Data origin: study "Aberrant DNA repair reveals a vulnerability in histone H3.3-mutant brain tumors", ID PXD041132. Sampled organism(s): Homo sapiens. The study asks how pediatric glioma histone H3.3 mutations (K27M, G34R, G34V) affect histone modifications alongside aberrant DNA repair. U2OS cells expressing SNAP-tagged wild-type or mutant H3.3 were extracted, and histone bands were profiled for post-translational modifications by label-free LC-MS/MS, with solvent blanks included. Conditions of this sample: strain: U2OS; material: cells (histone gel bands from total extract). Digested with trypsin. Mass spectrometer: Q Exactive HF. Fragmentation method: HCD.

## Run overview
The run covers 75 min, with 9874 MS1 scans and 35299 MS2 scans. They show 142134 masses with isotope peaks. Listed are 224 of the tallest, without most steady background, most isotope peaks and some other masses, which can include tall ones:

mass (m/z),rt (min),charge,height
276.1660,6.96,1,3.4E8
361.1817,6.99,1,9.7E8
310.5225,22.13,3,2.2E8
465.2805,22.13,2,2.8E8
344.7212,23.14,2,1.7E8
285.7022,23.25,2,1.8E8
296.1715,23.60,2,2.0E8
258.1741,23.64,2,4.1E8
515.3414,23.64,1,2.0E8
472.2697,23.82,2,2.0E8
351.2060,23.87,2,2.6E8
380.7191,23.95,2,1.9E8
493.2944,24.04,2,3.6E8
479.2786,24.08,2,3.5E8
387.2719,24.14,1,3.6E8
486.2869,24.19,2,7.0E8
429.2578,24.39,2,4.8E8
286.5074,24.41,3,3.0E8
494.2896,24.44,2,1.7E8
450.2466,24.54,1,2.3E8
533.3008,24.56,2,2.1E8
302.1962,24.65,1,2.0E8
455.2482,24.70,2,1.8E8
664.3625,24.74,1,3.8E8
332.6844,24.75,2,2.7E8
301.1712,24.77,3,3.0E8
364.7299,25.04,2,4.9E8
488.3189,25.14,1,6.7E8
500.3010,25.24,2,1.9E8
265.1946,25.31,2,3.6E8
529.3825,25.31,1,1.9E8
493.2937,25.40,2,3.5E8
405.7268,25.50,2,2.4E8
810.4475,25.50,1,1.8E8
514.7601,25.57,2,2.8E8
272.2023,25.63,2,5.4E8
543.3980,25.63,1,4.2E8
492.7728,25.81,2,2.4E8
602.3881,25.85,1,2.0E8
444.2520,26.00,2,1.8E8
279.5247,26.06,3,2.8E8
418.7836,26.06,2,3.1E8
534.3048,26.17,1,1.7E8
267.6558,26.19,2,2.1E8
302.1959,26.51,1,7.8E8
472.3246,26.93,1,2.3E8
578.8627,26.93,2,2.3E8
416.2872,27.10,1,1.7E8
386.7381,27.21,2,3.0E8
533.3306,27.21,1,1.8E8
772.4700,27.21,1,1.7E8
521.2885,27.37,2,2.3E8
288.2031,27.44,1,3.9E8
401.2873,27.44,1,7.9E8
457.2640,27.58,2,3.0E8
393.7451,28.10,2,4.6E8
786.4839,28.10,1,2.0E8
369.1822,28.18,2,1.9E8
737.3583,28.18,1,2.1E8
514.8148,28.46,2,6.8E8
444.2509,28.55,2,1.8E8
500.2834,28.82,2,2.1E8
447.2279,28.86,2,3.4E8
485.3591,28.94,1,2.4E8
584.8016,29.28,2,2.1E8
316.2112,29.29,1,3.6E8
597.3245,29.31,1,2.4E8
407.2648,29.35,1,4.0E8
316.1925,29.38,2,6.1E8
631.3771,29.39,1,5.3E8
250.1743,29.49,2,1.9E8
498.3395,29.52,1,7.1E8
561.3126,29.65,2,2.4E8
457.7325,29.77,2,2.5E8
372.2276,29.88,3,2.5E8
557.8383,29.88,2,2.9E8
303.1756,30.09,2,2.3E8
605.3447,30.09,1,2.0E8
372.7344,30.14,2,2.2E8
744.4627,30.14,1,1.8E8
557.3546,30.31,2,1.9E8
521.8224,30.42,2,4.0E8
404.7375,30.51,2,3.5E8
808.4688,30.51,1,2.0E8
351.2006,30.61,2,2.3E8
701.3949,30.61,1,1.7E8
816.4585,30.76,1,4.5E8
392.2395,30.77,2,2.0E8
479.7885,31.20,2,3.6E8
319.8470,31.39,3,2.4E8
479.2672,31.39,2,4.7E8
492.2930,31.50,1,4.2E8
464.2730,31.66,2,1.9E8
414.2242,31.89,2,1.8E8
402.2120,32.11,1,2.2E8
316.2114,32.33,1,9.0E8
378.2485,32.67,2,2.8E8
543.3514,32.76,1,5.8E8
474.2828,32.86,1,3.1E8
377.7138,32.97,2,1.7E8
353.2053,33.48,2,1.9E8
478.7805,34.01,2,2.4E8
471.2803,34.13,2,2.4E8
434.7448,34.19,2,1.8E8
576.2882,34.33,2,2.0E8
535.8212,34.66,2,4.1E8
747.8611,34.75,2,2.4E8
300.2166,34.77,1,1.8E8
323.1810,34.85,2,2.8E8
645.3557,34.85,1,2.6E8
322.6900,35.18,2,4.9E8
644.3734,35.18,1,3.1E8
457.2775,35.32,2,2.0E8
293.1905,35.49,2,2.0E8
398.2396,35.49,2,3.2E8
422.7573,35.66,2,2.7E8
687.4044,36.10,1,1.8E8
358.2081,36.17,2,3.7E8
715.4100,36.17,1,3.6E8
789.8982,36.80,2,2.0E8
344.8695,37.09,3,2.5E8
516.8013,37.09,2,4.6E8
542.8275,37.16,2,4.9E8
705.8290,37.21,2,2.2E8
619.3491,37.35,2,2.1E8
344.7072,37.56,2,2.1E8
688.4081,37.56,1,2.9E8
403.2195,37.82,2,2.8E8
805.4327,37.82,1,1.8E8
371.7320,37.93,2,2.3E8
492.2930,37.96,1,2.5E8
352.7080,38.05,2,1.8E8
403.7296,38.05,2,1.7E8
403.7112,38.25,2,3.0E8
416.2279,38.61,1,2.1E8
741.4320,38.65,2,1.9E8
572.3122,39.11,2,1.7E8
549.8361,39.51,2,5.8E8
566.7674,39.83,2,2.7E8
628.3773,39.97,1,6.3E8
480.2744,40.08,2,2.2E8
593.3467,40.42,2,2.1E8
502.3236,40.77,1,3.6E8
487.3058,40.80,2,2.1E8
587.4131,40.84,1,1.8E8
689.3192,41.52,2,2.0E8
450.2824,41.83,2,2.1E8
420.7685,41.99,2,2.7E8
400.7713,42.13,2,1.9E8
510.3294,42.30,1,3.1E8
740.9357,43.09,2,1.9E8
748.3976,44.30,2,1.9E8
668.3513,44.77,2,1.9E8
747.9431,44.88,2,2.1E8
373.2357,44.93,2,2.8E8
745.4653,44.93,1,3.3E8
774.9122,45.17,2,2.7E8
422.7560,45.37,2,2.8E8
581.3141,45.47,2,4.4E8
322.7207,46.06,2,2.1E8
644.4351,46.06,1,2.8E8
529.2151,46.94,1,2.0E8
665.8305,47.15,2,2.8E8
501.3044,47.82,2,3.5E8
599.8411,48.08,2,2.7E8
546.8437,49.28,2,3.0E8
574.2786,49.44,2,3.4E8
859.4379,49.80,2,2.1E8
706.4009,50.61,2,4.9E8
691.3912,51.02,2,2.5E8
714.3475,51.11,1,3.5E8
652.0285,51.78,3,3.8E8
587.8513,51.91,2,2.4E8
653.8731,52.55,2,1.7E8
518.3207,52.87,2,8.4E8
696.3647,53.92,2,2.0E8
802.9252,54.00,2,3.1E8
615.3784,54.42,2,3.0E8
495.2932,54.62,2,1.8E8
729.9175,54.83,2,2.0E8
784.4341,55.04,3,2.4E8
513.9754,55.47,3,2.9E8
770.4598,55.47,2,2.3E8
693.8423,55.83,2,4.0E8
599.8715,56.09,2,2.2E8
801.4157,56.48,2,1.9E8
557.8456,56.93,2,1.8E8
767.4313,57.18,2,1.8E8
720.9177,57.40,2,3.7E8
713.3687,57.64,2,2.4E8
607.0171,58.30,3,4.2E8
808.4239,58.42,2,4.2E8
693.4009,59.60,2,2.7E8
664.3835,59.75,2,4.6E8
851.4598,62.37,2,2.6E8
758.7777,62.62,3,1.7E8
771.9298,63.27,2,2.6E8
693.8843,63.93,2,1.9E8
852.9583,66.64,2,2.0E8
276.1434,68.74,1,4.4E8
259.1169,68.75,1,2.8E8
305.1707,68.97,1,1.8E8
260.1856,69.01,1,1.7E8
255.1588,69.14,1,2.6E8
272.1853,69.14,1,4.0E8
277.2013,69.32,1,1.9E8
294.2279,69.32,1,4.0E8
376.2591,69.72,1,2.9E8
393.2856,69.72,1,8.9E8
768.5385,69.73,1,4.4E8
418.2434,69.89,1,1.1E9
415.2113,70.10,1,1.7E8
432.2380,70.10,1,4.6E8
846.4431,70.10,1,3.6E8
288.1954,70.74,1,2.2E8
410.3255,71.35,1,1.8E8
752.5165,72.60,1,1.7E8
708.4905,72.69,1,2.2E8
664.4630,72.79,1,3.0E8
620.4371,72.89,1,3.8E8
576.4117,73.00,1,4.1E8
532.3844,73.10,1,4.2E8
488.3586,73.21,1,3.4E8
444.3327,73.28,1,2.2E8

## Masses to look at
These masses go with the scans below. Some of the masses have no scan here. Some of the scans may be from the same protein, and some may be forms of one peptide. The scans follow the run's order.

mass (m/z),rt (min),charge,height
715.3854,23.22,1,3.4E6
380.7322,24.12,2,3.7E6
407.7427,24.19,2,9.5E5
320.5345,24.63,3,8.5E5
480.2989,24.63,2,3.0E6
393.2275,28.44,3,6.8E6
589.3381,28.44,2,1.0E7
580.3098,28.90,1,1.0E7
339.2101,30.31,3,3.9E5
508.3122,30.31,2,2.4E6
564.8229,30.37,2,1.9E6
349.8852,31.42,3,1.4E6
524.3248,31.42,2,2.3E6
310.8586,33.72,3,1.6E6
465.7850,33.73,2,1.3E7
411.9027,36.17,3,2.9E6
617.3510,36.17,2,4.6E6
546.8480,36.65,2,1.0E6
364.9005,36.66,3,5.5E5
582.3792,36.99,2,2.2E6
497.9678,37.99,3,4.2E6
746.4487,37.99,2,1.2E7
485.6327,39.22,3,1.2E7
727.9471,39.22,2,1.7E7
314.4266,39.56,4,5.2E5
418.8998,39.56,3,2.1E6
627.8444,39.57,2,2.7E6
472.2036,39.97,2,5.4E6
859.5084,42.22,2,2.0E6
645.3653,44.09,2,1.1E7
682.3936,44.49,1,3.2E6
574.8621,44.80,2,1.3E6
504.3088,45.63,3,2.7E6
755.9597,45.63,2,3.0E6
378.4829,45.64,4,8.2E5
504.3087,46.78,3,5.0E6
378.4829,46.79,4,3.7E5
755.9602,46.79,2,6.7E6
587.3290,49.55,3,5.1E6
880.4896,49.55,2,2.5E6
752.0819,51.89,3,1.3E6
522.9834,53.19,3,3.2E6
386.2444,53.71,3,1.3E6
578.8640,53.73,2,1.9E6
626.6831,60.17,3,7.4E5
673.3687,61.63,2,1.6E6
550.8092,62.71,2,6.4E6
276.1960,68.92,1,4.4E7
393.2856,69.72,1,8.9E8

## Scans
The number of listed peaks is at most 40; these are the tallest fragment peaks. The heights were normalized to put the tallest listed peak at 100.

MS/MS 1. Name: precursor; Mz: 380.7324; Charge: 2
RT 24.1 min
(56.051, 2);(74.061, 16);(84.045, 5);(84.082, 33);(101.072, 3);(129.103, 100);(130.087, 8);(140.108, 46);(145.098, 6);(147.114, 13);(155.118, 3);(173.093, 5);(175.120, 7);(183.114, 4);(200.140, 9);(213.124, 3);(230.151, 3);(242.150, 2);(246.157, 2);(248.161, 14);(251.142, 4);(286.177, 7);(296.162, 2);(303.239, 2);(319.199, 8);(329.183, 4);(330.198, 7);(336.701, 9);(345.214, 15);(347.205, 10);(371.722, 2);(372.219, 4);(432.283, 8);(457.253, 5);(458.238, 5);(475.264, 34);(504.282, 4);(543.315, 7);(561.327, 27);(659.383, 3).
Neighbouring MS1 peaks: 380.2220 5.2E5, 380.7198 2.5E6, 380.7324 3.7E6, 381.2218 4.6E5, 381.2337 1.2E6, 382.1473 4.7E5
Top hit: AKELATK (prob. 99%)
From: Large ribosomal subunit protein eL8 (RPL7A, P62424)
Peak labels: 74.061 (immonium T); 84.045 (immonium E-H2O); 84.082 (immonium K-NH3); 129.103 (y1-H2O); 130.087 (y1-NH3); 147.114 (y1); 183.114 (b2-NH3); 200.140 (b2); 213.124 (b4-NH3²⁺); 230.151 (y2-H2O); 248.161 (y2); 286.177 (internal LAT); 319.199 (y3); 329.183 (b3); 336.701 (y6-NH3²⁺); 345.214 (y6²⁺); 372.219 (prec-NH3²⁺); 432.283 (y4); 543.315 (y5-H2O); 561.327 (y5)

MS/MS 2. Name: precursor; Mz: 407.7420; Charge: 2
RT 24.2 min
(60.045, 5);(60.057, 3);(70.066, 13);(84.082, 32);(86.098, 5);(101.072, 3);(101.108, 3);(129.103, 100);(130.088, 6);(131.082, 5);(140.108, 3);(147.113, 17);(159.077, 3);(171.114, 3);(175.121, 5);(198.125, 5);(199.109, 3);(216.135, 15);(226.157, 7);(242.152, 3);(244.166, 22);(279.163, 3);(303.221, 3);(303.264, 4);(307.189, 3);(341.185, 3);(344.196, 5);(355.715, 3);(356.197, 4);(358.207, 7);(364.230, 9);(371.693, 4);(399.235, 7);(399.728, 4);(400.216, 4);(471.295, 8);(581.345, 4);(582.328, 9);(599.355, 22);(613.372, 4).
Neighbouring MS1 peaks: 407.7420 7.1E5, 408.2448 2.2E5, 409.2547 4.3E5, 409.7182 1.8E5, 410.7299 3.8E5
Top hit: SKQLNPK (prob. 99%)
From: Filamin-C (FLNC, Q14315) (or a close relative)
Peak labels: 60.045 (a1); 70.066 (immonium P); 84.082 (immonium K-NH3); 86.098 (immonium L/I); 101.072 (immonium Q); 101.108 (immonium K); 129.103 (y1-H2O); 130.088 (y1-NH3); 147.113 (y1); 198.125 (b2-H2O); 199.109 (b2-NH3); 216.135 (b2); 226.157 (y2-H2O); 242.152 (internal QL); 244.166 (y2); 341.185 (y3-NH3); 344.196 (b3); 355.715 (y6-NH3²⁺); 356.197 (internal QLN); 358.207 (y3); 364.230 (y6²⁺); 399.235 (prec-NH3²⁺); 471.295 (y4); 582.328 (y5-NH3); 599.355 (y5)

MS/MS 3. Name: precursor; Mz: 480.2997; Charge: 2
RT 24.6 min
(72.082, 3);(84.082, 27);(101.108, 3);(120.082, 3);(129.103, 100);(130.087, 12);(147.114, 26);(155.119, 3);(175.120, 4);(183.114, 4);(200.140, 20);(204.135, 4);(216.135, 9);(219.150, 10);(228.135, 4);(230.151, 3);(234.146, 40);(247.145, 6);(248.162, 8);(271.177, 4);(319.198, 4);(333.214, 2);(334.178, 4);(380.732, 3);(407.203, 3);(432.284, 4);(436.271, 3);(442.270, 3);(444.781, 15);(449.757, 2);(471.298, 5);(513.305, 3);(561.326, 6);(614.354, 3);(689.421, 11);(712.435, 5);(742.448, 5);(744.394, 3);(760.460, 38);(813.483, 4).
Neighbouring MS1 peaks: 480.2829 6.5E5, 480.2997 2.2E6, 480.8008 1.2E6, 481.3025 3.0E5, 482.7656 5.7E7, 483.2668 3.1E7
Compared with scan 1, this peptide measures about 199.13 Da heavier. Shared peaks include scan 1's b2, y1, y2, y3, y4 and y5. Shifted by that mass, divided by the ion's charge: that scan's y6²⁺ to 444.781 (y8²⁺ here).
Top hit: AKAKELATK (prob. 99%)
From: Large ribosomal subunit protein eL8 (RPL7A, P62424)
Peak labels: 84.082 (immonium K-NH3); 101.108 (immonium K); 129.103 (y1-H2O); 130.087 (y1-NH3); 147.114 (y1); 183.114 (b2-NH3); 200.140 (b2); 230.151 (y2-H2O); 248.162 (y2); 271.177 (b3); 319.198 (y3); 380.732 (y7²⁺); 432.284 (y4); 436.271 (y8-NH3²⁺); 442.270 (internal AKEL); 444.781 (y8²⁺); 471.298 (prec-H2O²⁺); 561.326 (y5); 689.421 (y6); 712.435 (b7); 742.448 (y7-H2O); 760.460 (y7); 813.483 (b8)

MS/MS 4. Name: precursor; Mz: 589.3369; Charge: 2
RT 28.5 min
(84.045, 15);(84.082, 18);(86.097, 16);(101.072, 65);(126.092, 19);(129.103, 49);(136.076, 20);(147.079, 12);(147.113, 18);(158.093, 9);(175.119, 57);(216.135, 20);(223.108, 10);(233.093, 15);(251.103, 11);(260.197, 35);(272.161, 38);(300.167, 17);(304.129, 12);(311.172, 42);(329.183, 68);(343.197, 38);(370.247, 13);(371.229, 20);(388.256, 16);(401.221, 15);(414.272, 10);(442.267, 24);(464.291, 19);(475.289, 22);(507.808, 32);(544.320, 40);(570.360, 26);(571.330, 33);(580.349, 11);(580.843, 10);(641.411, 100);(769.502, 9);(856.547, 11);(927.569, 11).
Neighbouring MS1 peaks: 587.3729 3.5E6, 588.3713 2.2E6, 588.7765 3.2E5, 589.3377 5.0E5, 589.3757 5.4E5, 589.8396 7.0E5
Top hit: YSASKPLKGAR (prob. 99%)
From: Adenosylhomocysteinase (AHCY, P23526)
Peak labels: 84.082 (immonium K-NH3); 86.097 (immonium L/I); 136.076 (immonium Y); 158.093 (y1-NH3); 175.119 (y1); 223.108 (a2); 233.093 (b2-H2O); 251.103 (b2); 304.129 (b3-H2O); 370.247 (internal LKGA); 464.291 (y9²⁺); 507.808 (y10²⁺); 641.411 (y6); 769.502 (y7); 927.569 (y9)

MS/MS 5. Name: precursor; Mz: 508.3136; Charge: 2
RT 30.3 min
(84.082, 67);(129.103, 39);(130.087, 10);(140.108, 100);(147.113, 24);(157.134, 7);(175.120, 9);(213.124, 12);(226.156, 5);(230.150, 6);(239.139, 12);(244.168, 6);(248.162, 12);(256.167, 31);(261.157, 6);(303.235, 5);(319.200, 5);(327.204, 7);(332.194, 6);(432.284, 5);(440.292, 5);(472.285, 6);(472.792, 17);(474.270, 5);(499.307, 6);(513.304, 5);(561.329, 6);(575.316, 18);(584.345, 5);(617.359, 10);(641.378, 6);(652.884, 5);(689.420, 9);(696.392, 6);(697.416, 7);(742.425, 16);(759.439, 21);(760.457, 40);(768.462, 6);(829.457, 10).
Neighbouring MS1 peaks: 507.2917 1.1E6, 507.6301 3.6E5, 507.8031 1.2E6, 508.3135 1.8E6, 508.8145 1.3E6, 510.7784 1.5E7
Compared with scan 3, this peptide measures about 56.03 Da heavier. The peaks in common include scan 3's y1, y2, y3, y4, y5, y6 and y7. Shifted by that mass, divided by the ion's charge: that scan's b2 to 256.167, b3 to 327.204, b7 to 768.462, y8²⁺ to 472.792.
Top hit: AK[Propionyl]AKELATK (prob. 90%)
From: Large ribosomal subunit protein eL8 (RPL7A, P62424)
Peak labels: 84.082 (immonium K-NH3); 129.103 (y1-H2O); 130.087 (y1-NH3); 147.113 (y1); 230.150 (y2-H2O); 239.139 (b2-NH3); 248.162 (y2); 256.167 (b2); 319.200 (y3); 327.204 (b3); 432.284 (y4); 472.792 (y8²⁺); 499.307 (prec-H2O²⁺); 513.304 (internal K[Propionyl]AKE); 561.329 (y5); 584.345 (b5); 689.420 (y6); 697.416 (b6); 760.457 (y7); 768.462 (b7)

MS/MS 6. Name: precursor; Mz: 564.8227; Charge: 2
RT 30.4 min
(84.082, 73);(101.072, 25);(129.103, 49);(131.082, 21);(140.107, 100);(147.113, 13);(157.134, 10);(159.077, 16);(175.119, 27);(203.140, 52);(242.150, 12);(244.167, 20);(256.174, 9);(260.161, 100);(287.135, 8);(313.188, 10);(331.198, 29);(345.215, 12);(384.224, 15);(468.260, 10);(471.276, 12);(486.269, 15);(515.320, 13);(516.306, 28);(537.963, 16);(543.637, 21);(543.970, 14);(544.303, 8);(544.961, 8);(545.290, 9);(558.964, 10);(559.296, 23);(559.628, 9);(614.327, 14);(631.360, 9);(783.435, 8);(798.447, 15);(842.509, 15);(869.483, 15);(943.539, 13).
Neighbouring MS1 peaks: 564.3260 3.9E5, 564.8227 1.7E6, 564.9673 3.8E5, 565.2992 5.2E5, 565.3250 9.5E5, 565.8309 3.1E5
Top hit: IDQRTAISPK (prob. 35%); or K[Propionyl]AAGKGDVPTK at M+1 (prob. 5%); or KAAGK[Propionyl]GDVPTK at M+1 (prob. 5%)
Peak labels for the leading candidate: 84.082 (immonium K-NH3); 101.072 (immonium Q); 129.103 (y1-H2O); 147.113 (y1); 244.167 (y2); 313.188 (y3-H2O); 331.198 (y3); 515.320 (y5); 614.327 (b5); 798.447 (b7)

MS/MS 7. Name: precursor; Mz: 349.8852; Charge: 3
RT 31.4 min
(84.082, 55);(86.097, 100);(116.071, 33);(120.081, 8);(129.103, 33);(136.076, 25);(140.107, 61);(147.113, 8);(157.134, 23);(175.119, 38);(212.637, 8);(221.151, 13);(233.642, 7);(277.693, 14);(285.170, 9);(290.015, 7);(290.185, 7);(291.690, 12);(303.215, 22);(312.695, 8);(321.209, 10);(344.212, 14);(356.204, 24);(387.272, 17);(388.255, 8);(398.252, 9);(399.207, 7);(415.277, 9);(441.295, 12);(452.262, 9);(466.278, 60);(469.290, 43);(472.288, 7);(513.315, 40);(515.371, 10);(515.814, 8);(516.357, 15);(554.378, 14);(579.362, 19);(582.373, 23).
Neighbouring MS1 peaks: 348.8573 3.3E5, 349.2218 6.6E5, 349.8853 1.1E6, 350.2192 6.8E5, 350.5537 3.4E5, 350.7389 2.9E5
Top hit: QRAILYKR (prob. 99%)
From: Large ribosomal subunit protein eL8 (RPL7A, P62424)
Peak labels: 84.082 (immonium K-NH3); 86.097 (immonium L/I); 136.076 (immonium Y); 175.119 (y1); 233.642 (y3²⁺); 285.170 (b2); 290.185 (y4²⁺); 291.690 (b5²⁺); 303.215 (y2); 344.212 (prec-NH3³⁺); 356.204 (b3); 441.295 (a4); 452.262 (b4-NH3); 466.278 (y3); 469.290 (b4); 554.378 (a5); 579.362 (y4); 582.373 (b5)

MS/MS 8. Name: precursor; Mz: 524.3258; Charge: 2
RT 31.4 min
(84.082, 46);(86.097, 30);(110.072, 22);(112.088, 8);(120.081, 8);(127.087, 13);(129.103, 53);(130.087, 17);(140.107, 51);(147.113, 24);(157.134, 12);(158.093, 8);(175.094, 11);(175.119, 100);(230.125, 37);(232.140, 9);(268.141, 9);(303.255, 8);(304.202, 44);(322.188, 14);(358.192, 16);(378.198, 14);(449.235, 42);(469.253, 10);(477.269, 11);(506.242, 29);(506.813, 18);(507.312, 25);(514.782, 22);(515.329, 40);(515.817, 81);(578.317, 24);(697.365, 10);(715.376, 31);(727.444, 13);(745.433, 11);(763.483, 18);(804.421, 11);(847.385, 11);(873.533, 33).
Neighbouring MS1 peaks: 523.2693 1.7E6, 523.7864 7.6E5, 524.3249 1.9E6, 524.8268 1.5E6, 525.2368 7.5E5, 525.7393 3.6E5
Top hit: QRAILYKR (prob. 90%)
From: Large ribosomal subunit protein eL8 (RPL7A, P62424)
Peak labels: 84.082 (immonium K-NH3); 86.097 (immonium L/I); 112.088 (immonium R-NH3); 158.093 (y1-NH3); 175.119 (y1); 268.141 (b2-NH3); 515.329 (prec-H2O²⁺); 515.817 (prec-NH3²⁺); 745.433 (b6); 763.483 (y6); 873.533 (b7)

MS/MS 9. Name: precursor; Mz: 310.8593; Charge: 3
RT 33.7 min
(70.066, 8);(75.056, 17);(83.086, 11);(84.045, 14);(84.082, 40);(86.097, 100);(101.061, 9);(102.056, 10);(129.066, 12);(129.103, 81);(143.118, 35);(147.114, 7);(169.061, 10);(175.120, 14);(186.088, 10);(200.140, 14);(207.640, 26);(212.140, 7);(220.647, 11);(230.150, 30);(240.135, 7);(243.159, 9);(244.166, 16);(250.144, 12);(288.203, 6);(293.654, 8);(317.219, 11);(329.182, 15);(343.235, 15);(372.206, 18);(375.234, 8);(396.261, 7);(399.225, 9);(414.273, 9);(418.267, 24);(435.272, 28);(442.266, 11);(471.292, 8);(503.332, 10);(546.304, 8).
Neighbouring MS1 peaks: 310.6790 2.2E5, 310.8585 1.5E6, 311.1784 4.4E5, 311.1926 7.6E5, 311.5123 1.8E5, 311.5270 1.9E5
Compared with scan 1, this peptide measures about 170.11 Da heavier. The peaks in common include scan 1's b2 and b3. Shifted by that mass: scan 1's y1 to 317.219 (y3 here), y2 to 418.267 (y4 here).
Top hit: AKELATKLG (prob. 99%)
From: Large ribosomal subunit protein eL8 (RPL7A, P62424)
Peak labels: 84.045 (immonium E-H2O); 84.082 (immonium K-NH3); 86.097 (immonium L/I); 102.056 (immonium E); 200.140 (b2); 317.219 (y3); 329.182 (b3); 343.235 (internal TKL); 414.273 (a4); 418.267 (y4); 442.266 (b4); 471.292 (y5-H2O)

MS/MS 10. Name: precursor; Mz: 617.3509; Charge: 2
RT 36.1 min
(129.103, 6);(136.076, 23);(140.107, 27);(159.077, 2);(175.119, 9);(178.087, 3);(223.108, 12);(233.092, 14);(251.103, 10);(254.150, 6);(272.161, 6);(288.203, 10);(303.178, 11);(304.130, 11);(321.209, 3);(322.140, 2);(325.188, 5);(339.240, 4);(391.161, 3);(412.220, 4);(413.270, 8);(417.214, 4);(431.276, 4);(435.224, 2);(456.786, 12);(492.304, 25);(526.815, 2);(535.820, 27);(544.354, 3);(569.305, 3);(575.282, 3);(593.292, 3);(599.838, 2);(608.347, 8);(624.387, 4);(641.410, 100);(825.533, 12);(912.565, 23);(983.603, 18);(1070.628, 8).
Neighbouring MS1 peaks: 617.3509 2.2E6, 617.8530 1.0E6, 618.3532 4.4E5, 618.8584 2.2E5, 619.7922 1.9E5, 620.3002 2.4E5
Against scan 4, the neutral mass is about 56.03 Da heavier. Shared peaks include that scan's b2, y1 and y6. Shifted by that mass, divided by the ion's charge: scan 4's y7 to 825.533, y9 to 983.603, y9²⁺ to 492.304, y10²⁺ to 535.820.
Top hit: YSASK[Propionyl]PLKGAR (prob. 90%)
From: Adenosylhomocysteinase (AHCY, P23526)
Peak labels: 136.076 (immonium Y); 159.077 (internal SA); 175.119 (y1); 223.108 (a2); 233.092 (b2-H2O); 251.103 (b2); 254.150 (internal SK[Propionyl]-H2O); 272.161 (internal SK[Propionyl]); 303.178 (y3); 304.130 (b3-H2O); 321.209 (y6²⁺); 322.140 (b3); 339.240 (internal PLK); 391.161 (b4-H2O); 413.270 (y7²⁺); 431.276 (y4); 456.786 (y8²⁺); 492.304 (y9²⁺); 526.815 (y10-H2O²⁺); 535.820 (y10²⁺); 544.354 (y5); 575.282 (b5-H2O); 593.292 (b5); 608.347 (prec-H2O²⁺); 624.387 (y6-NH3); 641.410 (y6); 825.533 (y7); 912.565 (y8); 983.603 (y9); 1070.628 (y10)

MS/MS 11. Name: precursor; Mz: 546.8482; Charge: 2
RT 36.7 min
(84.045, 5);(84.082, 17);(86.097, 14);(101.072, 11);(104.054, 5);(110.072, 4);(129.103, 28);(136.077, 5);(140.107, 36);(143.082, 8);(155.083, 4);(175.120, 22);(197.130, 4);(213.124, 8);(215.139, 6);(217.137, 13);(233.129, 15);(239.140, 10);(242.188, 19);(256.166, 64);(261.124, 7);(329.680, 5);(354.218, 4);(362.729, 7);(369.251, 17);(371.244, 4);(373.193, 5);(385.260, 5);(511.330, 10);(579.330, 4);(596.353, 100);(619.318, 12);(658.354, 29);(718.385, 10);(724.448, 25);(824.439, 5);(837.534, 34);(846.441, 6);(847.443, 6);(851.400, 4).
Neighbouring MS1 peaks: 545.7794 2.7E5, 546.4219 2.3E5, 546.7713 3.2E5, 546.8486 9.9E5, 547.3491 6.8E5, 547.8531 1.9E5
Top hit: AK[Propionyl]LKPGAPVR (prob. 90%)
From: Filamin-C (FLNC, Q14315)
Peak labels: 84.082 (immonium K-NH3); 86.097 (immonium L/I); 155.083 (internal PG); 175.120 (y1); 197.130 (internal PV); 239.140 (b2-NH3); 242.188 (internal LK); 256.166 (b2); 354.218 (y3-NH3); 362.729 (y7²⁺); 369.251 (b3); 371.244 (y3); 511.330 (y9²⁺); 579.330 (y6-NH3); 596.353 (y6); 724.448 (y7); 837.534 (y8)

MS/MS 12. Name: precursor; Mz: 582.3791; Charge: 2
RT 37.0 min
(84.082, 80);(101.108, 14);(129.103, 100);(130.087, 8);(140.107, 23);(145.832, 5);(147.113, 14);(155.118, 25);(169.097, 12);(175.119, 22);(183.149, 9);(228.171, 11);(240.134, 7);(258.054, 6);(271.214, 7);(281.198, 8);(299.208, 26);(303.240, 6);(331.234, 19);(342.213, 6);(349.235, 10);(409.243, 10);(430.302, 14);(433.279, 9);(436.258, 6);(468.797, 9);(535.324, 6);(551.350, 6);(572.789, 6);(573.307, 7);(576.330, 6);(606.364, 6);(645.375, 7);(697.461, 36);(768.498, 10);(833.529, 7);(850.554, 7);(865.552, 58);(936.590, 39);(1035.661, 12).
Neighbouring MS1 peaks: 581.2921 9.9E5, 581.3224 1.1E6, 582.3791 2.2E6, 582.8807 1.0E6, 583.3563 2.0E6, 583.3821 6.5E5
Top hit: KVAPAPAVVK[Propionyl]K (prob. 90%)
From: Large ribosomal subunit protein eL8 (RPL7A, P62424)
Peak labels: 84.082 (immonium K-NH3); 101.108 (a1); 129.103 (y1-H2O); 130.087 (y1-NH3); 147.113 (y1); 169.097 (internal AP); 228.171 (b2); 240.134 (internal APA); 271.214 (a3); 281.198 (b3-H2O); 299.208 (b3); 331.234 (y2); 349.235 (y6²⁺); 430.302 (y3); 433.279 (y8²⁺); 436.258 (internal PAPAV); 468.797 (y9²⁺); 535.324 (internal PAPAVV); 697.461 (y6); 768.498 (y7); 833.529 (b9); 865.552 (y8); 936.590 (y9); 1035.661 (y10)

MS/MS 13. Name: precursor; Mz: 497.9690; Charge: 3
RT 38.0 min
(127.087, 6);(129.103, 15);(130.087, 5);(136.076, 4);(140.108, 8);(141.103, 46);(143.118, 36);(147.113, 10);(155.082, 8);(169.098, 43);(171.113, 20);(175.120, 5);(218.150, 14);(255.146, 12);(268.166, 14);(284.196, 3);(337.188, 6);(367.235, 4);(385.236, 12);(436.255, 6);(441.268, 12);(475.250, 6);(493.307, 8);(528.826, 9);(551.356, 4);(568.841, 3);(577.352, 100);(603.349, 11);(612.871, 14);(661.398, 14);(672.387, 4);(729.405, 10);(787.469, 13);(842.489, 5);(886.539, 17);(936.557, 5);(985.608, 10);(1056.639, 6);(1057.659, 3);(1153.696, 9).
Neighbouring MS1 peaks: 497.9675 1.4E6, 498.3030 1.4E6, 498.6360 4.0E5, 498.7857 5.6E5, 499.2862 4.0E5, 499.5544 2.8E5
Top hit: VAPAPAVVK[Propionyl]KQEAK (prob. 85%)
From: Large ribosomal subunit protein eL8 (RPL7A, P62424)
Peak labels: 129.103 (y1-H2O); 130.087 (y1-NH3); 141.103 (internal AP-CO); 143.118 (a2); 147.113 (y1); 169.098 (internal AP); 171.113 (b2); 218.150 (y2); 268.166 (b3); 284.196 (internal VK[Propionyl]); 337.188 (internal APAP); 367.235 (internal PAVV); 385.236 (y6-H2O²⁺); 436.255 (b5); 441.268 (y12³⁺); 475.250 (y4); 493.307 (y8²⁺); 528.826 (y9²⁺); 551.356 (internal PAVVK[Propionyl]); 568.841 (y10-NH3²⁺); 577.352 (y10²⁺); 603.349 (y5); 612.871 (y11²⁺); 661.398 (y12²⁺); 787.469 (y6); 886.539 (y7); 985.608 (y8); 1056.639 (y9); 1153.696 (y10)

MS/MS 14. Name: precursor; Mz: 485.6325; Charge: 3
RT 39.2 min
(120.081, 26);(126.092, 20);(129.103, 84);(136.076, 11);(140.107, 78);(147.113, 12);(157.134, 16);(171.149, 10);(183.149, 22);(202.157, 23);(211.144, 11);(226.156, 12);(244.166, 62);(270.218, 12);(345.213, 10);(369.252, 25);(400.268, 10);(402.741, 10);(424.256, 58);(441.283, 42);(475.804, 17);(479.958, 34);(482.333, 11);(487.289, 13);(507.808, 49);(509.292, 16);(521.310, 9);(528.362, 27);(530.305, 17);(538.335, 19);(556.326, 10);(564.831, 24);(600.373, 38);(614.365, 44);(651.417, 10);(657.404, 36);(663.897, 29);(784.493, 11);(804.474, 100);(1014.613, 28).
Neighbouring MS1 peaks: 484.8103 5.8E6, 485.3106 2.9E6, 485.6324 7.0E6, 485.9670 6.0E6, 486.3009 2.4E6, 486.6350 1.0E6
Top hit: KVVNPLFEKRPK (prob. 99%)
From: Large ribosomal subunit protein eL8 (RPL7A, P62424)
Peak labels: 120.081 (immonium F); 129.103 (y1-H2O); 147.113 (y1); 211.144 (b2-NH3); 226.156 (y2-H2O); 244.166 (y2); 400.268 (y3); 402.741 (y6²⁺); 424.256 (b4-NH3); 441.283 (b4); 479.958 (prec-NH3³⁺); 507.808 (y8²⁺); 521.310 (b5-NH3); 528.362 (y4); 538.335 (b5); 564.831 (y9²⁺); 614.365 (y10²⁺); 651.417 (b6); 657.404 (y5); 663.897 (y11²⁺); 804.474 (y6); 1014.613 (y8)

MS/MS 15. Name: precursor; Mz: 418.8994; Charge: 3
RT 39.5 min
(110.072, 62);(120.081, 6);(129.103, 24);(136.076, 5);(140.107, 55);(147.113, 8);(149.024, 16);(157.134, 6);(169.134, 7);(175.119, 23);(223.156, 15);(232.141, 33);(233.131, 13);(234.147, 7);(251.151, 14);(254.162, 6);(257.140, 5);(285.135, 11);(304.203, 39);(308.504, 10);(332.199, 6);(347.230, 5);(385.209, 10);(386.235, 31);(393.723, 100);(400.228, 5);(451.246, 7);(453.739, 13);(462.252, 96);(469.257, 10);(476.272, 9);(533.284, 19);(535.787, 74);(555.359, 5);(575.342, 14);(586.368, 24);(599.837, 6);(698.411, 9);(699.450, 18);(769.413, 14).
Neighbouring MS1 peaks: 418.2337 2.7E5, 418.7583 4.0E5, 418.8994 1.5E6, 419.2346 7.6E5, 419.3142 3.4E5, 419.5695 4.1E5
Top hit: K[Propionyl]FHPRPNFR (prob. 85%)
From: Filamin-C (FLNC, Q14315)
Peak labels: 110.072 (immonium H); 120.081 (immonium F); 157.134 (a1); 175.119 (y1); 254.162 (internal PR); 257.140 (internal FH-CO); 285.135 (internal FH); 304.203 (a2); 308.504 (y7³⁺); 332.199 (b2); 385.209 (y6-NH3²⁺); 393.723 (y6²⁺); 451.246 (b3-H2O); 453.739 (y7-NH3²⁺); 462.252 (y7²⁺); 469.257 (b3); 533.284 (y4); 535.787 (y8²⁺); 769.413 (y6-NH3)

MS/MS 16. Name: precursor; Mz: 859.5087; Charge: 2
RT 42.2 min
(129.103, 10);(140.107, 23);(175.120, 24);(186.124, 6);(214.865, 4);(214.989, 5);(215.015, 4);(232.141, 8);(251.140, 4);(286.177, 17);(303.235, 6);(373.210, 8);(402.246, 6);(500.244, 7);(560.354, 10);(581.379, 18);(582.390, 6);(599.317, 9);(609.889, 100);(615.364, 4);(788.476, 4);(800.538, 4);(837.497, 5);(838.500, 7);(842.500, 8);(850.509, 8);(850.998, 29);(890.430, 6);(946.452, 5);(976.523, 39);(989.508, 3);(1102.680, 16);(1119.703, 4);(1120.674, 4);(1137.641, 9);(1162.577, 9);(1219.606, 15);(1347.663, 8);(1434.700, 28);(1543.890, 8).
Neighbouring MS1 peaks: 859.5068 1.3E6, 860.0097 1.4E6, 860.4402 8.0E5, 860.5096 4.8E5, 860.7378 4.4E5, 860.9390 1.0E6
Top hit: AAGKGDVPTK[Propionyl]RPPVLR (prob. 40%)
From: Large ribosomal subunit protein eL8 (RPL7A, P62424), if the peptide is right
Peak labels: 175.120 (y1); 186.124 (internal GK); 286.177 (internal TK[Propionyl]); 500.244 (b6); 560.354 (y9²⁺); 581.379 (y5); 599.317 (b7); 609.889 (y10²⁺); 788.476 (y14²⁺); 850.509 (prec-H2O²⁺); 850.998 (prec-NH3²⁺); 1102.680 (y9-NH3); 1119.703 (y9); 1137.641 (b11); 1543.890 (b15)

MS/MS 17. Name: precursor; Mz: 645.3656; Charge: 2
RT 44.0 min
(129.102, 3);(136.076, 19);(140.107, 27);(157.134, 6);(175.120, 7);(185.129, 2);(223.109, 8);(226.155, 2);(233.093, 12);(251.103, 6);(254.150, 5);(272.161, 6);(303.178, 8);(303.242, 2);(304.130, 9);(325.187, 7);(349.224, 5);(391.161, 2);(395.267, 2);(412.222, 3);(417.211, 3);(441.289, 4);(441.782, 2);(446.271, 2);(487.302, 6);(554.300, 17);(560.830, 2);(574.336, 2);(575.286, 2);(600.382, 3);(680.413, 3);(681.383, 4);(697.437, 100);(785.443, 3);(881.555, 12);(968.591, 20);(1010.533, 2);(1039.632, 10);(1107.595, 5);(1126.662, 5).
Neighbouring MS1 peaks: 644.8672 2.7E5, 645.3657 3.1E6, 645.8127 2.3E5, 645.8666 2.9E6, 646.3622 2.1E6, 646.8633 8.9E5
Relative to scan 10, the neutral mass is about 56.03 Da heavier. Shared peaks include that scan's b2, y1 and y3. Moved by the same mass, divided by the ion's charge: scan 10's y4 to 487.302, y5 to 600.382, y6 to 697.437, y6²⁺ to 349.224, y7 to 881.555.
Top hit: YSASK[Propionyl]PLK[Propionyl]GAR (prob. 90%)
From: Adenosylhomocysteinase (AHCY, P23526)
Peak labels: 136.076 (immonium Y); 175.120 (y1); 223.109 (a2); 233.093 (b2-H2O); 251.103 (b2); 254.150 (internal SK[Propionyl]-H2O); 272.161 (internal SK[Propionyl]); 303.178 (y3); 304.130 (b3-H2O); 349.224 (y6²⁺); 391.161 (b4-H2O); 395.267 (internal K[Propionyl]PL); 441.289 (y7²⁺); 487.302 (y4); 575.286 (b5-H2O); 600.382 (y5); 680.413 (y6-NH3); 697.437 (y6); 881.555 (y7); 968.591 (y8); 1039.632 (y9); 1126.662 (y10)

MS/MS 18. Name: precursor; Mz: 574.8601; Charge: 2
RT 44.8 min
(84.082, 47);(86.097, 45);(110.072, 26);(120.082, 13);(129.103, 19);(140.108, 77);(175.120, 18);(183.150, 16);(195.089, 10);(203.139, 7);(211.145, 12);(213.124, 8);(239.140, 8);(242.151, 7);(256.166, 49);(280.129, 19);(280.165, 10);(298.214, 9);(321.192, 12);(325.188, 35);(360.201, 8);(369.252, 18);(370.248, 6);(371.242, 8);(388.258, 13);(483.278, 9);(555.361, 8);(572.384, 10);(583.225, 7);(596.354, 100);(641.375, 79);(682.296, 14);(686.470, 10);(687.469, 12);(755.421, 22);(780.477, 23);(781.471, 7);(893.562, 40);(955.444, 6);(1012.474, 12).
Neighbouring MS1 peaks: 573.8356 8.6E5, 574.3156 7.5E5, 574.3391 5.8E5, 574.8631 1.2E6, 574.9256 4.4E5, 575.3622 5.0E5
Compared with scan 11, the neutral mass is about 56.02 Da heavier. Recurring here: that scan's b2, b3, y1, y3 and y6. Shifted by that mass: scan 11's y7 to 780.477, y8 to 893.562.
Top hit: AK[Propionyl]LK[Propionyl]PGAPVR (prob. 90%)
From: Filamin-C (FLNC, Q14315)
Peak labels: 86.097 (immonium L/I); 175.120 (y1); 239.140 (b2-NH3); 256.166 (b2); 325.188 (internal GAPV); 369.252 (b3); 371.242 (y3); 596.354 (y6); 780.477 (y7); 893.562 (y8)

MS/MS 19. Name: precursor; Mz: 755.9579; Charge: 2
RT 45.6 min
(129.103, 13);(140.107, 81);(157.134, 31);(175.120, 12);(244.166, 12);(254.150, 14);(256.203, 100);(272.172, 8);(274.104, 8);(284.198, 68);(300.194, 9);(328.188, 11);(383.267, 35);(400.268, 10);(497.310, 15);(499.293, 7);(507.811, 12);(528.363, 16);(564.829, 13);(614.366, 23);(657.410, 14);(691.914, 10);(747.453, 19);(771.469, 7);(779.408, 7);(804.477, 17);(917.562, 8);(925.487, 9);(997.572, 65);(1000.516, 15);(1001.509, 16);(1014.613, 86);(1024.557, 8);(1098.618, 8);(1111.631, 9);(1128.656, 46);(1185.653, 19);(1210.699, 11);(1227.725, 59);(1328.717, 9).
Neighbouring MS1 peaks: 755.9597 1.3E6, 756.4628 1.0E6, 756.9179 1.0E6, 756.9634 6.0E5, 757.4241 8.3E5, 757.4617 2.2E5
Compared with scan 14, this peptide measures about 56.03 Da heavier. The peaks in common include scan 14's y3, y4, y5, y6, y8, y8²⁺, y9²⁺ and y10²⁺. Shifted by that mass: scan 14's b4 to 497.310.
Top hit: K[Propionyl]VVNPLFEKRPK (prob. 85%)
From: Large ribosomal subunit protein eL8 (RPL7A, P62424)
Peak labels: 129.103 (y1-H2O); 157.134 (a1); 244.166 (y2); 256.203 (a2); 284.198 (b2); 383.267 (b3); 400.268 (y3); 497.310 (b4); 499.293 (y8-NH3²⁺); 507.811 (y8²⁺); 528.363 (y4); 564.829 (y9²⁺); 614.366 (y10²⁺); 657.410 (y5); 747.453 (prec-NH3²⁺); 804.477 (y6); 917.562 (y7); 1014.613 (y8); 1128.656 (y9); 1210.699 (y10-NH3); 1227.725 (y10)

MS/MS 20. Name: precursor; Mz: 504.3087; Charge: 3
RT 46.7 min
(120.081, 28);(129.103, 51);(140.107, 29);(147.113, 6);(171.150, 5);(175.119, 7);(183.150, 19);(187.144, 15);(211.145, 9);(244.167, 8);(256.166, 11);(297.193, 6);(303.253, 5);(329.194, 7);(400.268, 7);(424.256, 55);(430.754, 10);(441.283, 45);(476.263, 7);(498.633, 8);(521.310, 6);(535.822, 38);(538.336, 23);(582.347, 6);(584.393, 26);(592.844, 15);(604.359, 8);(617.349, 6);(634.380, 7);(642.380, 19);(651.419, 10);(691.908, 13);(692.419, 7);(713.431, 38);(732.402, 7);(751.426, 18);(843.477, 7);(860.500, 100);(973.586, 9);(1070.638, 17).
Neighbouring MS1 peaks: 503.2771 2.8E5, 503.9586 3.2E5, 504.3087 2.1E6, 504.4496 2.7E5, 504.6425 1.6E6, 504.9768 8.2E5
Compared with scan 14, this peptide measures about 56.03 Da heavier. The peaks in common include scan 14's b4, b5, b6, y1, y2 and y3. Shifted by that mass, divided by the ion's charge: scan 14's y4 to 584.393, y5 to 713.431, y6 to 860.500, y6²⁺ to 430.754, y8 to 1070.638.
Top hit: KVVNPLFEK[Propionyl]RPK (prob. 90%)
From: Large ribosomal subunit protein eL8 (RPL7A, P62424)
Peak labels: 120.081 (immonium F); 129.103 (y1-H2O); 147.113 (y1); 211.145 (b2-NH3); 244.167 (y2); 400.268 (y3); 424.256 (b4-NH3); 430.754 (y6²⁺); 441.283 (b4); 498.633 (prec-NH3³⁺); 521.310 (b5-NH3); 535.822 (y8²⁺); 538.336 (b5); 584.393 (y4); 592.844 (y9²⁺); 634.380 (b10²⁺); 642.380 (y10²⁺); 651.419 (b6); 691.908 (y11²⁺); 713.431 (y5); 843.477 (y6-NH3); 860.500 (y6); 973.586 (y7); 1070.638 (y8)

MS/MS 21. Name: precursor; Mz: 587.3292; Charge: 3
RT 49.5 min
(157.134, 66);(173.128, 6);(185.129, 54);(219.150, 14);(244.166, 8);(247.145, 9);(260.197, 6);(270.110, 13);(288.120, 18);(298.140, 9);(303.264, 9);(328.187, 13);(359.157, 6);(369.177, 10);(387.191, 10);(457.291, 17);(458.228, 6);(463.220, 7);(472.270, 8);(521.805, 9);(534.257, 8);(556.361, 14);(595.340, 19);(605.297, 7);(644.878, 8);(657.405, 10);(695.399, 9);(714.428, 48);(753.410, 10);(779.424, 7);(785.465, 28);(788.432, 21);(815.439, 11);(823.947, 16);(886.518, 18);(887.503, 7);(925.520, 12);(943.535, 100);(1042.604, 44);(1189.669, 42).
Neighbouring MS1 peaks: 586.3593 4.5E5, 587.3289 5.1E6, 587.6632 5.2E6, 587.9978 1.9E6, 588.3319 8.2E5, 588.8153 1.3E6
Top hit: LAADTVFVGTAGTVGRPK (prob. 99%)
From: Testis-specific Y-encoded-like protein 5 (TSPYL5, Q86VY4)
Peak labels: 157.134 (a2); 185.129 (b2); 219.150 (internal VF-CO); 244.166 (y2); 247.145 (internal VF); 270.110 (internal ADT-H2O); 288.120 (internal ADT); 359.157 (internal AADT); 387.191 (internal ADTV); 457.291 (y4); 463.220 (internal DTVF); 472.270 (y10²⁺); 521.805 (y11²⁺); 556.361 (y5); 595.340 (y12²⁺); 644.878 (y13²⁺); 657.405 (y6); 695.399 (y14²⁺); 714.428 (y7); 779.424 (y16-H2O²⁺); 785.465 (y8); 788.432 (y16²⁺); 815.439 (y17-NH3²⁺); 823.947 (y17²⁺); 886.518 (y9); 925.520 (y10-H2O); 943.535 (y10); 1042.604 (y11); 1189.669 (y12)

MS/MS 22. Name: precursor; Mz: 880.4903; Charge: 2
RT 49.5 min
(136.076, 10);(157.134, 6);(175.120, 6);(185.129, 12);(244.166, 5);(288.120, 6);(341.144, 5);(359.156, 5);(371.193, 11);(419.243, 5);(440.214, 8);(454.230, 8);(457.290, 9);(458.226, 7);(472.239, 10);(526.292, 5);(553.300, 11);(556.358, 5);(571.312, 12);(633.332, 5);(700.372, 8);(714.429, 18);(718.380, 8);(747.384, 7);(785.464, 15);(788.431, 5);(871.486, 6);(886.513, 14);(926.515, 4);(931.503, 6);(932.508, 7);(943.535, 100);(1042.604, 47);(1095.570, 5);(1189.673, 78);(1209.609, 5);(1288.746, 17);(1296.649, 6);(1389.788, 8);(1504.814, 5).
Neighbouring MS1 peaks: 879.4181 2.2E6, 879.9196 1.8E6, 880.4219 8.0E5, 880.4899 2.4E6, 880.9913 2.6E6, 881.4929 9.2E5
The same neutral mass as scan 21, at another charge and at about the same time. The peaks in common include that scan's y5, y7, y8, y9, y10, y11, y12 and y16²⁺.
Top hit: LAADTVFVGTAGTVGRPK (prob. 99%)
From: Testis-specific Y-encoded-like protein 5 (TSPYL5, Q86VY4)
Peak labels: 157.134 (a2); 185.129 (b2); 244.166 (y2); 288.120 (internal ADT); 359.156 (internal AADT); 371.193 (b4); 454.230 (b5-H2O); 457.290 (y4); 472.239 (b5); 553.300 (b6-H2O); 556.358 (y5); 571.312 (b6); 700.372 (b7-H2O); 714.429 (y7); 718.380 (b7); 785.464 (y8); 788.431 (y16²⁺); 871.486 (prec-H2O²⁺); 886.513 (y9); 926.515 (y10-NH3); 943.535 (y10); 1042.604 (y11); 1189.673 (y12); 1288.746 (y13); 1389.788 (y14); 1504.814 (y15)

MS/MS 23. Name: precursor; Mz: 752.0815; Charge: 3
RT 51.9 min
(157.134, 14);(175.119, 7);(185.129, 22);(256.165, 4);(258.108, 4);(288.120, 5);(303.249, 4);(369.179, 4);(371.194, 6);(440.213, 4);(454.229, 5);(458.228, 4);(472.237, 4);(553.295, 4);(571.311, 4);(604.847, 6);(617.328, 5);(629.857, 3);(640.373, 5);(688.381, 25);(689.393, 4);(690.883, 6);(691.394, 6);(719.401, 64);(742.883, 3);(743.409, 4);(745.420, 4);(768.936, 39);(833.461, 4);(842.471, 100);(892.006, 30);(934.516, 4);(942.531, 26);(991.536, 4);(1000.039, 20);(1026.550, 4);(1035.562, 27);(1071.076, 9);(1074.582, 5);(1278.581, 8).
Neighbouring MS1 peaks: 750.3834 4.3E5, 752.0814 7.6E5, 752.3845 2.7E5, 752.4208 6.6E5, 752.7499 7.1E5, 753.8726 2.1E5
Compared with scan 22, this peptide measures about 494.26 Da heavier. Recurring here: that scan's b2, b4, b5 and b6. Shifted by that mass, divided by the ion's charge: scan 22's y16²⁺ to 1035.562 (y20²⁺ here).
Top hit: LAADTVFVGTAGTVGRPK[Propionyl]NAPR (prob. 65%)
From: Testis-specific Y-encoded-like protein 5 (TSPYL5, Q86VY4), if the peptide is right
Peak labels: 157.134 (a2); 175.119 (y1); 185.129 (b2); 256.165 (b3); 258.108 (internal AAD); 288.120 (internal ADT); 371.194 (b4); 454.229 (b5-H2O); 472.237 (b5); 553.295 (b6-H2O); 571.311 (b6); 604.847 (y11²⁺); 640.373 (y12²⁺); 690.883 (y13²⁺); 719.401 (y14²⁺); 768.936 (y15²⁺); 833.461 (y16-H2O²⁺); 842.471 (y16²⁺); 892.006 (y17²⁺); 934.516 (y8-NH3); 942.531 (y18²⁺); 991.536 (y19-NH3²⁺); 1000.039 (y19²⁺); 1026.550 (y20-H2O²⁺); 1035.562 (y20²⁺); 1071.076 (y21²⁺)

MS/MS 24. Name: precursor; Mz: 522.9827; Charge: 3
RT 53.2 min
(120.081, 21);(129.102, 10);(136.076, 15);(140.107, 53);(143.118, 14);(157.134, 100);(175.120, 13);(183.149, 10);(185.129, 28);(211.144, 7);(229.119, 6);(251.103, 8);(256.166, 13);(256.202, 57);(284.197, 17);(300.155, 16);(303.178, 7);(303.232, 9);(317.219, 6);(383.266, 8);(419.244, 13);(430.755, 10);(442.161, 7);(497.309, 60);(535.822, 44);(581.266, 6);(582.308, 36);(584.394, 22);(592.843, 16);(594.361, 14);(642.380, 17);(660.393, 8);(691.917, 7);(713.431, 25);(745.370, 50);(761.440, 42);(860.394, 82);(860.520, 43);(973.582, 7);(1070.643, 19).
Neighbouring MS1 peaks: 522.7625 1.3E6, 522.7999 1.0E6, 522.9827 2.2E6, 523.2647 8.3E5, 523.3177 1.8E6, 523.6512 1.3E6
Relative to scan 20, this peptide measures about 56.02 Da heavier. Recurring here: that scan's y5, y6²⁺, y7, y8, y8²⁺, y9²⁺, y10²⁺ and y11²⁺. Moved by the same mass: scan 20's b4 to 497.309, b5 to 594.361.
Top hit: [Propionyl]-KVVNPLFEK[Propionyl]RPK (prob. 70%); or K[Propionyl]VVNPLFEK[Propionyl]RPK (prob. 20%)
The doubt is over which residue is modified.
From: Large ribosomal subunit protein eL8 (RPL7A, P62424)
Peak labels for the leading candidate: 120.081 (immonium F); 129.102 (y1-H2O); 157.134 (a1); 183.149 (internal PL-CO); 185.129 (b1); 211.144 (internal PL); 256.202 (a2); 284.197 (b2); 383.266 (b3); 419.244 (b7-NH3²⁺); 430.755 (y6²⁺); 497.309 (b4); 535.822 (y8²⁺); 584.394 (y4); 592.843 (y9²⁺); 594.361 (b5); 642.380 (y10²⁺); 691.917 (y11²⁺); 713.431 (y5); 973.582 (y7); 1070.643 (y8)

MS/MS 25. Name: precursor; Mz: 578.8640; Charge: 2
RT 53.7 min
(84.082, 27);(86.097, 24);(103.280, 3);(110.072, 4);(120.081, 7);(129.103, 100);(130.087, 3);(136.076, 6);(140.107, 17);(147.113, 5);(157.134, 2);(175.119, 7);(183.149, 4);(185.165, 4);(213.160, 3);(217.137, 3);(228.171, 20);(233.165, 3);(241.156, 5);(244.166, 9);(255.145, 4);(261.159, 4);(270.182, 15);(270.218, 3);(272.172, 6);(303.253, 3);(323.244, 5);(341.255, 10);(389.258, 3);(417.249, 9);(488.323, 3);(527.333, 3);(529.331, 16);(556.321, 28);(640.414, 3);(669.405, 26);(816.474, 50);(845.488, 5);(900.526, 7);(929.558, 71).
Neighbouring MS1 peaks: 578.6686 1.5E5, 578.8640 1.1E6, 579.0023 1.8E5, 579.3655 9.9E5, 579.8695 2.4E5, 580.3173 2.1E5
Top hit: VKLFIGNLPR (prob. 99%)
From: RNA-binding protein 4 (RBM4, Q9BWF3) (or a close relative)
Peak labels: 84.082 (immonium K-NH3); 86.097 (immonium L/I); 120.081 (immonium F); 175.119 (y1); 228.171 (b2); 233.165 (internal LF-CO); 255.145 (y2-NH3); 261.159 (internal LF); 272.172 (y2); 323.244 (b3-H2O); 341.255 (b3); 389.258 (internal KLF); 488.323 (b4); 529.331 (y9²⁺); 556.321 (y5); 640.414 (b6-H2O); 669.405 (y6); 816.474 (y7); 929.558 (y8)

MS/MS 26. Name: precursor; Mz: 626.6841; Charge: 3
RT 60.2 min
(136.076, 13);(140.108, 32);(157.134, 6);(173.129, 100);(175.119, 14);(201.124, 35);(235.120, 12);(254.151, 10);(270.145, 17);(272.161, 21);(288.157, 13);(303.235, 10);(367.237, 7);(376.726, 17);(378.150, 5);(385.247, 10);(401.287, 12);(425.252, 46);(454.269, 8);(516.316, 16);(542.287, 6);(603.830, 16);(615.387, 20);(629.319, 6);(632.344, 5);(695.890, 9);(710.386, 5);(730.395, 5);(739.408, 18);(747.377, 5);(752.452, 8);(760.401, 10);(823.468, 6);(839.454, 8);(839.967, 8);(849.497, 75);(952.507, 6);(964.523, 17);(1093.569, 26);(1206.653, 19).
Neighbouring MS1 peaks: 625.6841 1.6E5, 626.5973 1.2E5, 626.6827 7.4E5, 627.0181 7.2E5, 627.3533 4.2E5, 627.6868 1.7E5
Top hit: SLSLSK[Propionyl]LEDPHVDIIR (prob. 90%)
From: Transmembrane protein 43 (TMEM43, Q9BTV4)
Peak labels: 173.129 (a2); 175.119 (y1); 201.124 (b2); 235.120 (internal PH); 254.151 (internal SK[Propionyl]-H2O); 270.145 (b3-H2O); 272.161 (internal SK[Propionyl]); 288.157 (b3); 367.237 (internal LSK[Propionyl]-H2O); 376.726 (y6²⁺); 385.247 (internal LSK[Propionyl]); 401.287 (y3); 425.252 (y7²⁺); 516.316 (y4); 542.287 (internal K[Propionyl]LED); 603.830 (y10²⁺); 615.387 (y5); 695.890 (y11²⁺); 730.395 (y12-H2O²⁺); 739.408 (y12²⁺); 752.452 (y6); 849.497 (y7); 964.523 (y8); 1093.569 (y9); 1206.653 (y10)

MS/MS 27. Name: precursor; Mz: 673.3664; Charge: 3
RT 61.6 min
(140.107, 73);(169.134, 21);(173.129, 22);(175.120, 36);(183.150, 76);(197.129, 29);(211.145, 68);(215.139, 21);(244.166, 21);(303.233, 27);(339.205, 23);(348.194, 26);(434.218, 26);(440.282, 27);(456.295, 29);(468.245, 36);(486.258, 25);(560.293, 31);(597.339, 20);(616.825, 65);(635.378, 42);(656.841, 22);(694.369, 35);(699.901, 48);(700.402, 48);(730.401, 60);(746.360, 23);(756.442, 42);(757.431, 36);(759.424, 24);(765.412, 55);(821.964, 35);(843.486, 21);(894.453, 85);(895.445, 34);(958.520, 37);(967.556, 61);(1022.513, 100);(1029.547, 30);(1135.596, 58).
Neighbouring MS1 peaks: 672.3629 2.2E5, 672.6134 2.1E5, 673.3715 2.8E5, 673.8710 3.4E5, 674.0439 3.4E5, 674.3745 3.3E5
Top hit: SDKLPYK[Propionyl]VADIGLAAWGR at M+2 (prob. 30%); or SDK[Propionyl]LPYKVADIGLAAWGR at M+2 (prob. 10%)
The doubt is over which residue is modified.
From: Adenosylhomocysteinase (AHCY, P23526), if the peptide is right
Peak labels for the leading candidate: 175.120 (y1); 560.293 (y5); 730.401 (y7); 843.486 (y8); 958.520 (y9); 1029.547 (y10)

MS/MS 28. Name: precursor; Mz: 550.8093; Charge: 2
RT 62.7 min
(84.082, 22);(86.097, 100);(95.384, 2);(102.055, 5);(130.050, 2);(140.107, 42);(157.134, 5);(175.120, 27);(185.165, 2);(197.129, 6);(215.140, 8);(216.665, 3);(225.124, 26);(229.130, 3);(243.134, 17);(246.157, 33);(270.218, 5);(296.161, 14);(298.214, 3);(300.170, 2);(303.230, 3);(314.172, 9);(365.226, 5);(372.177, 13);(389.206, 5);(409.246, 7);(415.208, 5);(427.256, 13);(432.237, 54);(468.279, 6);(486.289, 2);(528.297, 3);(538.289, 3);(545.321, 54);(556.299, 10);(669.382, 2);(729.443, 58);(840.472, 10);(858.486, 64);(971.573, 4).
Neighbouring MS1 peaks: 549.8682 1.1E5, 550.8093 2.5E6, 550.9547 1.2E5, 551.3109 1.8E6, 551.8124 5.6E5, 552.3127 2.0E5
Top hit: ELEVK[Propionyl]RDR (prob. 55%); or ELEK[Propionyl]VRDR (prob. 10%)
The order of two neighbouring residues is in doubt.
From: Kynurenine--oxoglutarate transaminase 3 (KYAT3, Q6YP21), if the peptide is right
Peak labels for the leading candidate: 86.097 (immonium L/I); 102.055 (a1); 175.120 (y1); 215.140 (a2); 225.124 (b2-H2O); 243.134 (b2); 365.226 (y5²⁺); 372.177 (b3); 486.289 (y7²⁺); 729.443 (y5); 840.472 (y6-H2O); 858.486 (y6); 971.573 (y7)

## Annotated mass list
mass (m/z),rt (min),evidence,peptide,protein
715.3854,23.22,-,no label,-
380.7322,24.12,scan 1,AKELATK,RPL7A
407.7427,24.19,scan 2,SKQLNPK,FLNC (or a close relative)
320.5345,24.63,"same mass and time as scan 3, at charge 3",AKAKELATK,RPL7A
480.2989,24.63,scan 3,AKAKELATK,RPL7A
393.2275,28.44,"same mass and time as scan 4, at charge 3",YSASKPLKGAR,AHCY
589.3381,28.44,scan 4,YSASKPLKGAR,AHCY
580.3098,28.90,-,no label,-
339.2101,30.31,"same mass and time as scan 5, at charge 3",AK[Propionyl]AKELATK,RPL7A
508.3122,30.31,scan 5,AK[Propionyl]AKELATK,RPL7A
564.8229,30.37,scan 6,IDQRTAISPK (only a guess),-
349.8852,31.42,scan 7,QRAILYKR,RPL7A
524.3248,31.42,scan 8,QRAILYKR,RPL7A
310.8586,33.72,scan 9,AKELATKLG,RPL7A
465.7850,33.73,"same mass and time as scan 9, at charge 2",AKELATKLG,RPL7A
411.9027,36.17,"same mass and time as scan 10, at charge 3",YSASK[Propionyl]PLKGAR,AHCY
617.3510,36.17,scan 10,YSASK[Propionyl]PLKGAR,AHCY
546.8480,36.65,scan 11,AK[Propionyl]LKPGAPVR,FLNC
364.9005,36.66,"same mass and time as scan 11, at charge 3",AK[Propionyl]LKPGAPVR,FLNC
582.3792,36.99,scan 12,KVAPAPAVVK[Propionyl]K,RPL7A
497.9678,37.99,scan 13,VAPAPAVVK[Propionyl]KQEAK,RPL7A
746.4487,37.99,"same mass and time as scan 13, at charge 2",VAPAPAVVK[Propionyl]KQEAK,RPL7A
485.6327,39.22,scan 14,KVVNPLFEKRPK,RPL7A
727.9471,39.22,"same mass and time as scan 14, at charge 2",KVVNPLFEKRPK,RPL7A
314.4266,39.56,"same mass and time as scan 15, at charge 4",K[Propionyl]FHPRPNFR,FLNC
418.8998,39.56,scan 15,K[Propionyl]FHPRPNFR,FLNC
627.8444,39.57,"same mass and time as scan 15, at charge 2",K[Propionyl]FHPRPNFR,FLNC
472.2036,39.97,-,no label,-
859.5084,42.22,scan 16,AAGKGDVPTK[Propionyl]RPPVLR (only a guess),"RPL7A, if the peptide is right"
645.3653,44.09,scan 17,YSASK[Propionyl]PLK[Propionyl]GAR,AHCY
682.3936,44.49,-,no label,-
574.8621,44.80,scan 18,AK[Propionyl]LK[Propionyl]PGAPVR,FLNC
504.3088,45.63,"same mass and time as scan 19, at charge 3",K[Propionyl]VVNPLFEKRPK,RPL7A
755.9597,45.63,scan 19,K[Propionyl]VVNPLFEKRPK,RPL7A
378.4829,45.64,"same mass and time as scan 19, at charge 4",K[Propionyl]VVNPLFEKRPK,RPL7A
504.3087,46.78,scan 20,KVVNPLFEK[Propionyl]RPK,RPL7A
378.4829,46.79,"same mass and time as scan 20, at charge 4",KVVNPLFEK[Propionyl]RPK,RPL7A
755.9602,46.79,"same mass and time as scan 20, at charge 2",KVVNPLFEK[Propionyl]RPK,RPL7A
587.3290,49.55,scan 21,LAADTVFVGTAGTVGRPK,TSPYL5
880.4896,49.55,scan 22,LAADTVFVGTAGTVGRPK,TSPYL5
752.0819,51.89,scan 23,LAADTVFVGTAGTVGRPK[Propionyl]NAPR (uncertain),"TSPYL5, if the peptide is right"
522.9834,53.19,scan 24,[Propionyl]-KVVNPLFEK[Propionyl]RPK (site uncertain),RPL7A
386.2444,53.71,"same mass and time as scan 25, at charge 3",VKLFIGNLPR,RBM4 (or a close relative)
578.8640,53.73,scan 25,VKLFIGNLPR,RBM4 (or a close relative)
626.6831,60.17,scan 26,SLSLSK[Propionyl]LEDPHVDIIR,TMEM43
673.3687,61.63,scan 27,SDKLPYK[Propionyl]VADIGLAAWGR at M+2 (only a guess),"AHCY, if the peptide is right"
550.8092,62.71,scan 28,ELEVK[Propionyl]RDR (uncertain),"KYAT3, if the peptide is right"
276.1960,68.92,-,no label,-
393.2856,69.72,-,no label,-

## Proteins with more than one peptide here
- Scans 1, 3, 5, 7, 8, 9, 12, 13, 14, 19, 20 and 24: 7 peptides of Large ribosomal subunit protein eL8 (RPL7A, P62424). These scans cover residues 11-37, 66-73 and 256-266 of its 266 residues. Scan 16 may belong here too.
- Scans 2, 11, 15 and 18: 3 peptides of Filamin-C (FLNC, Q14315). These scans cover residues 85-93 and 260-276 of its 2725 residues. 1 of the peptides could also come from a close relative.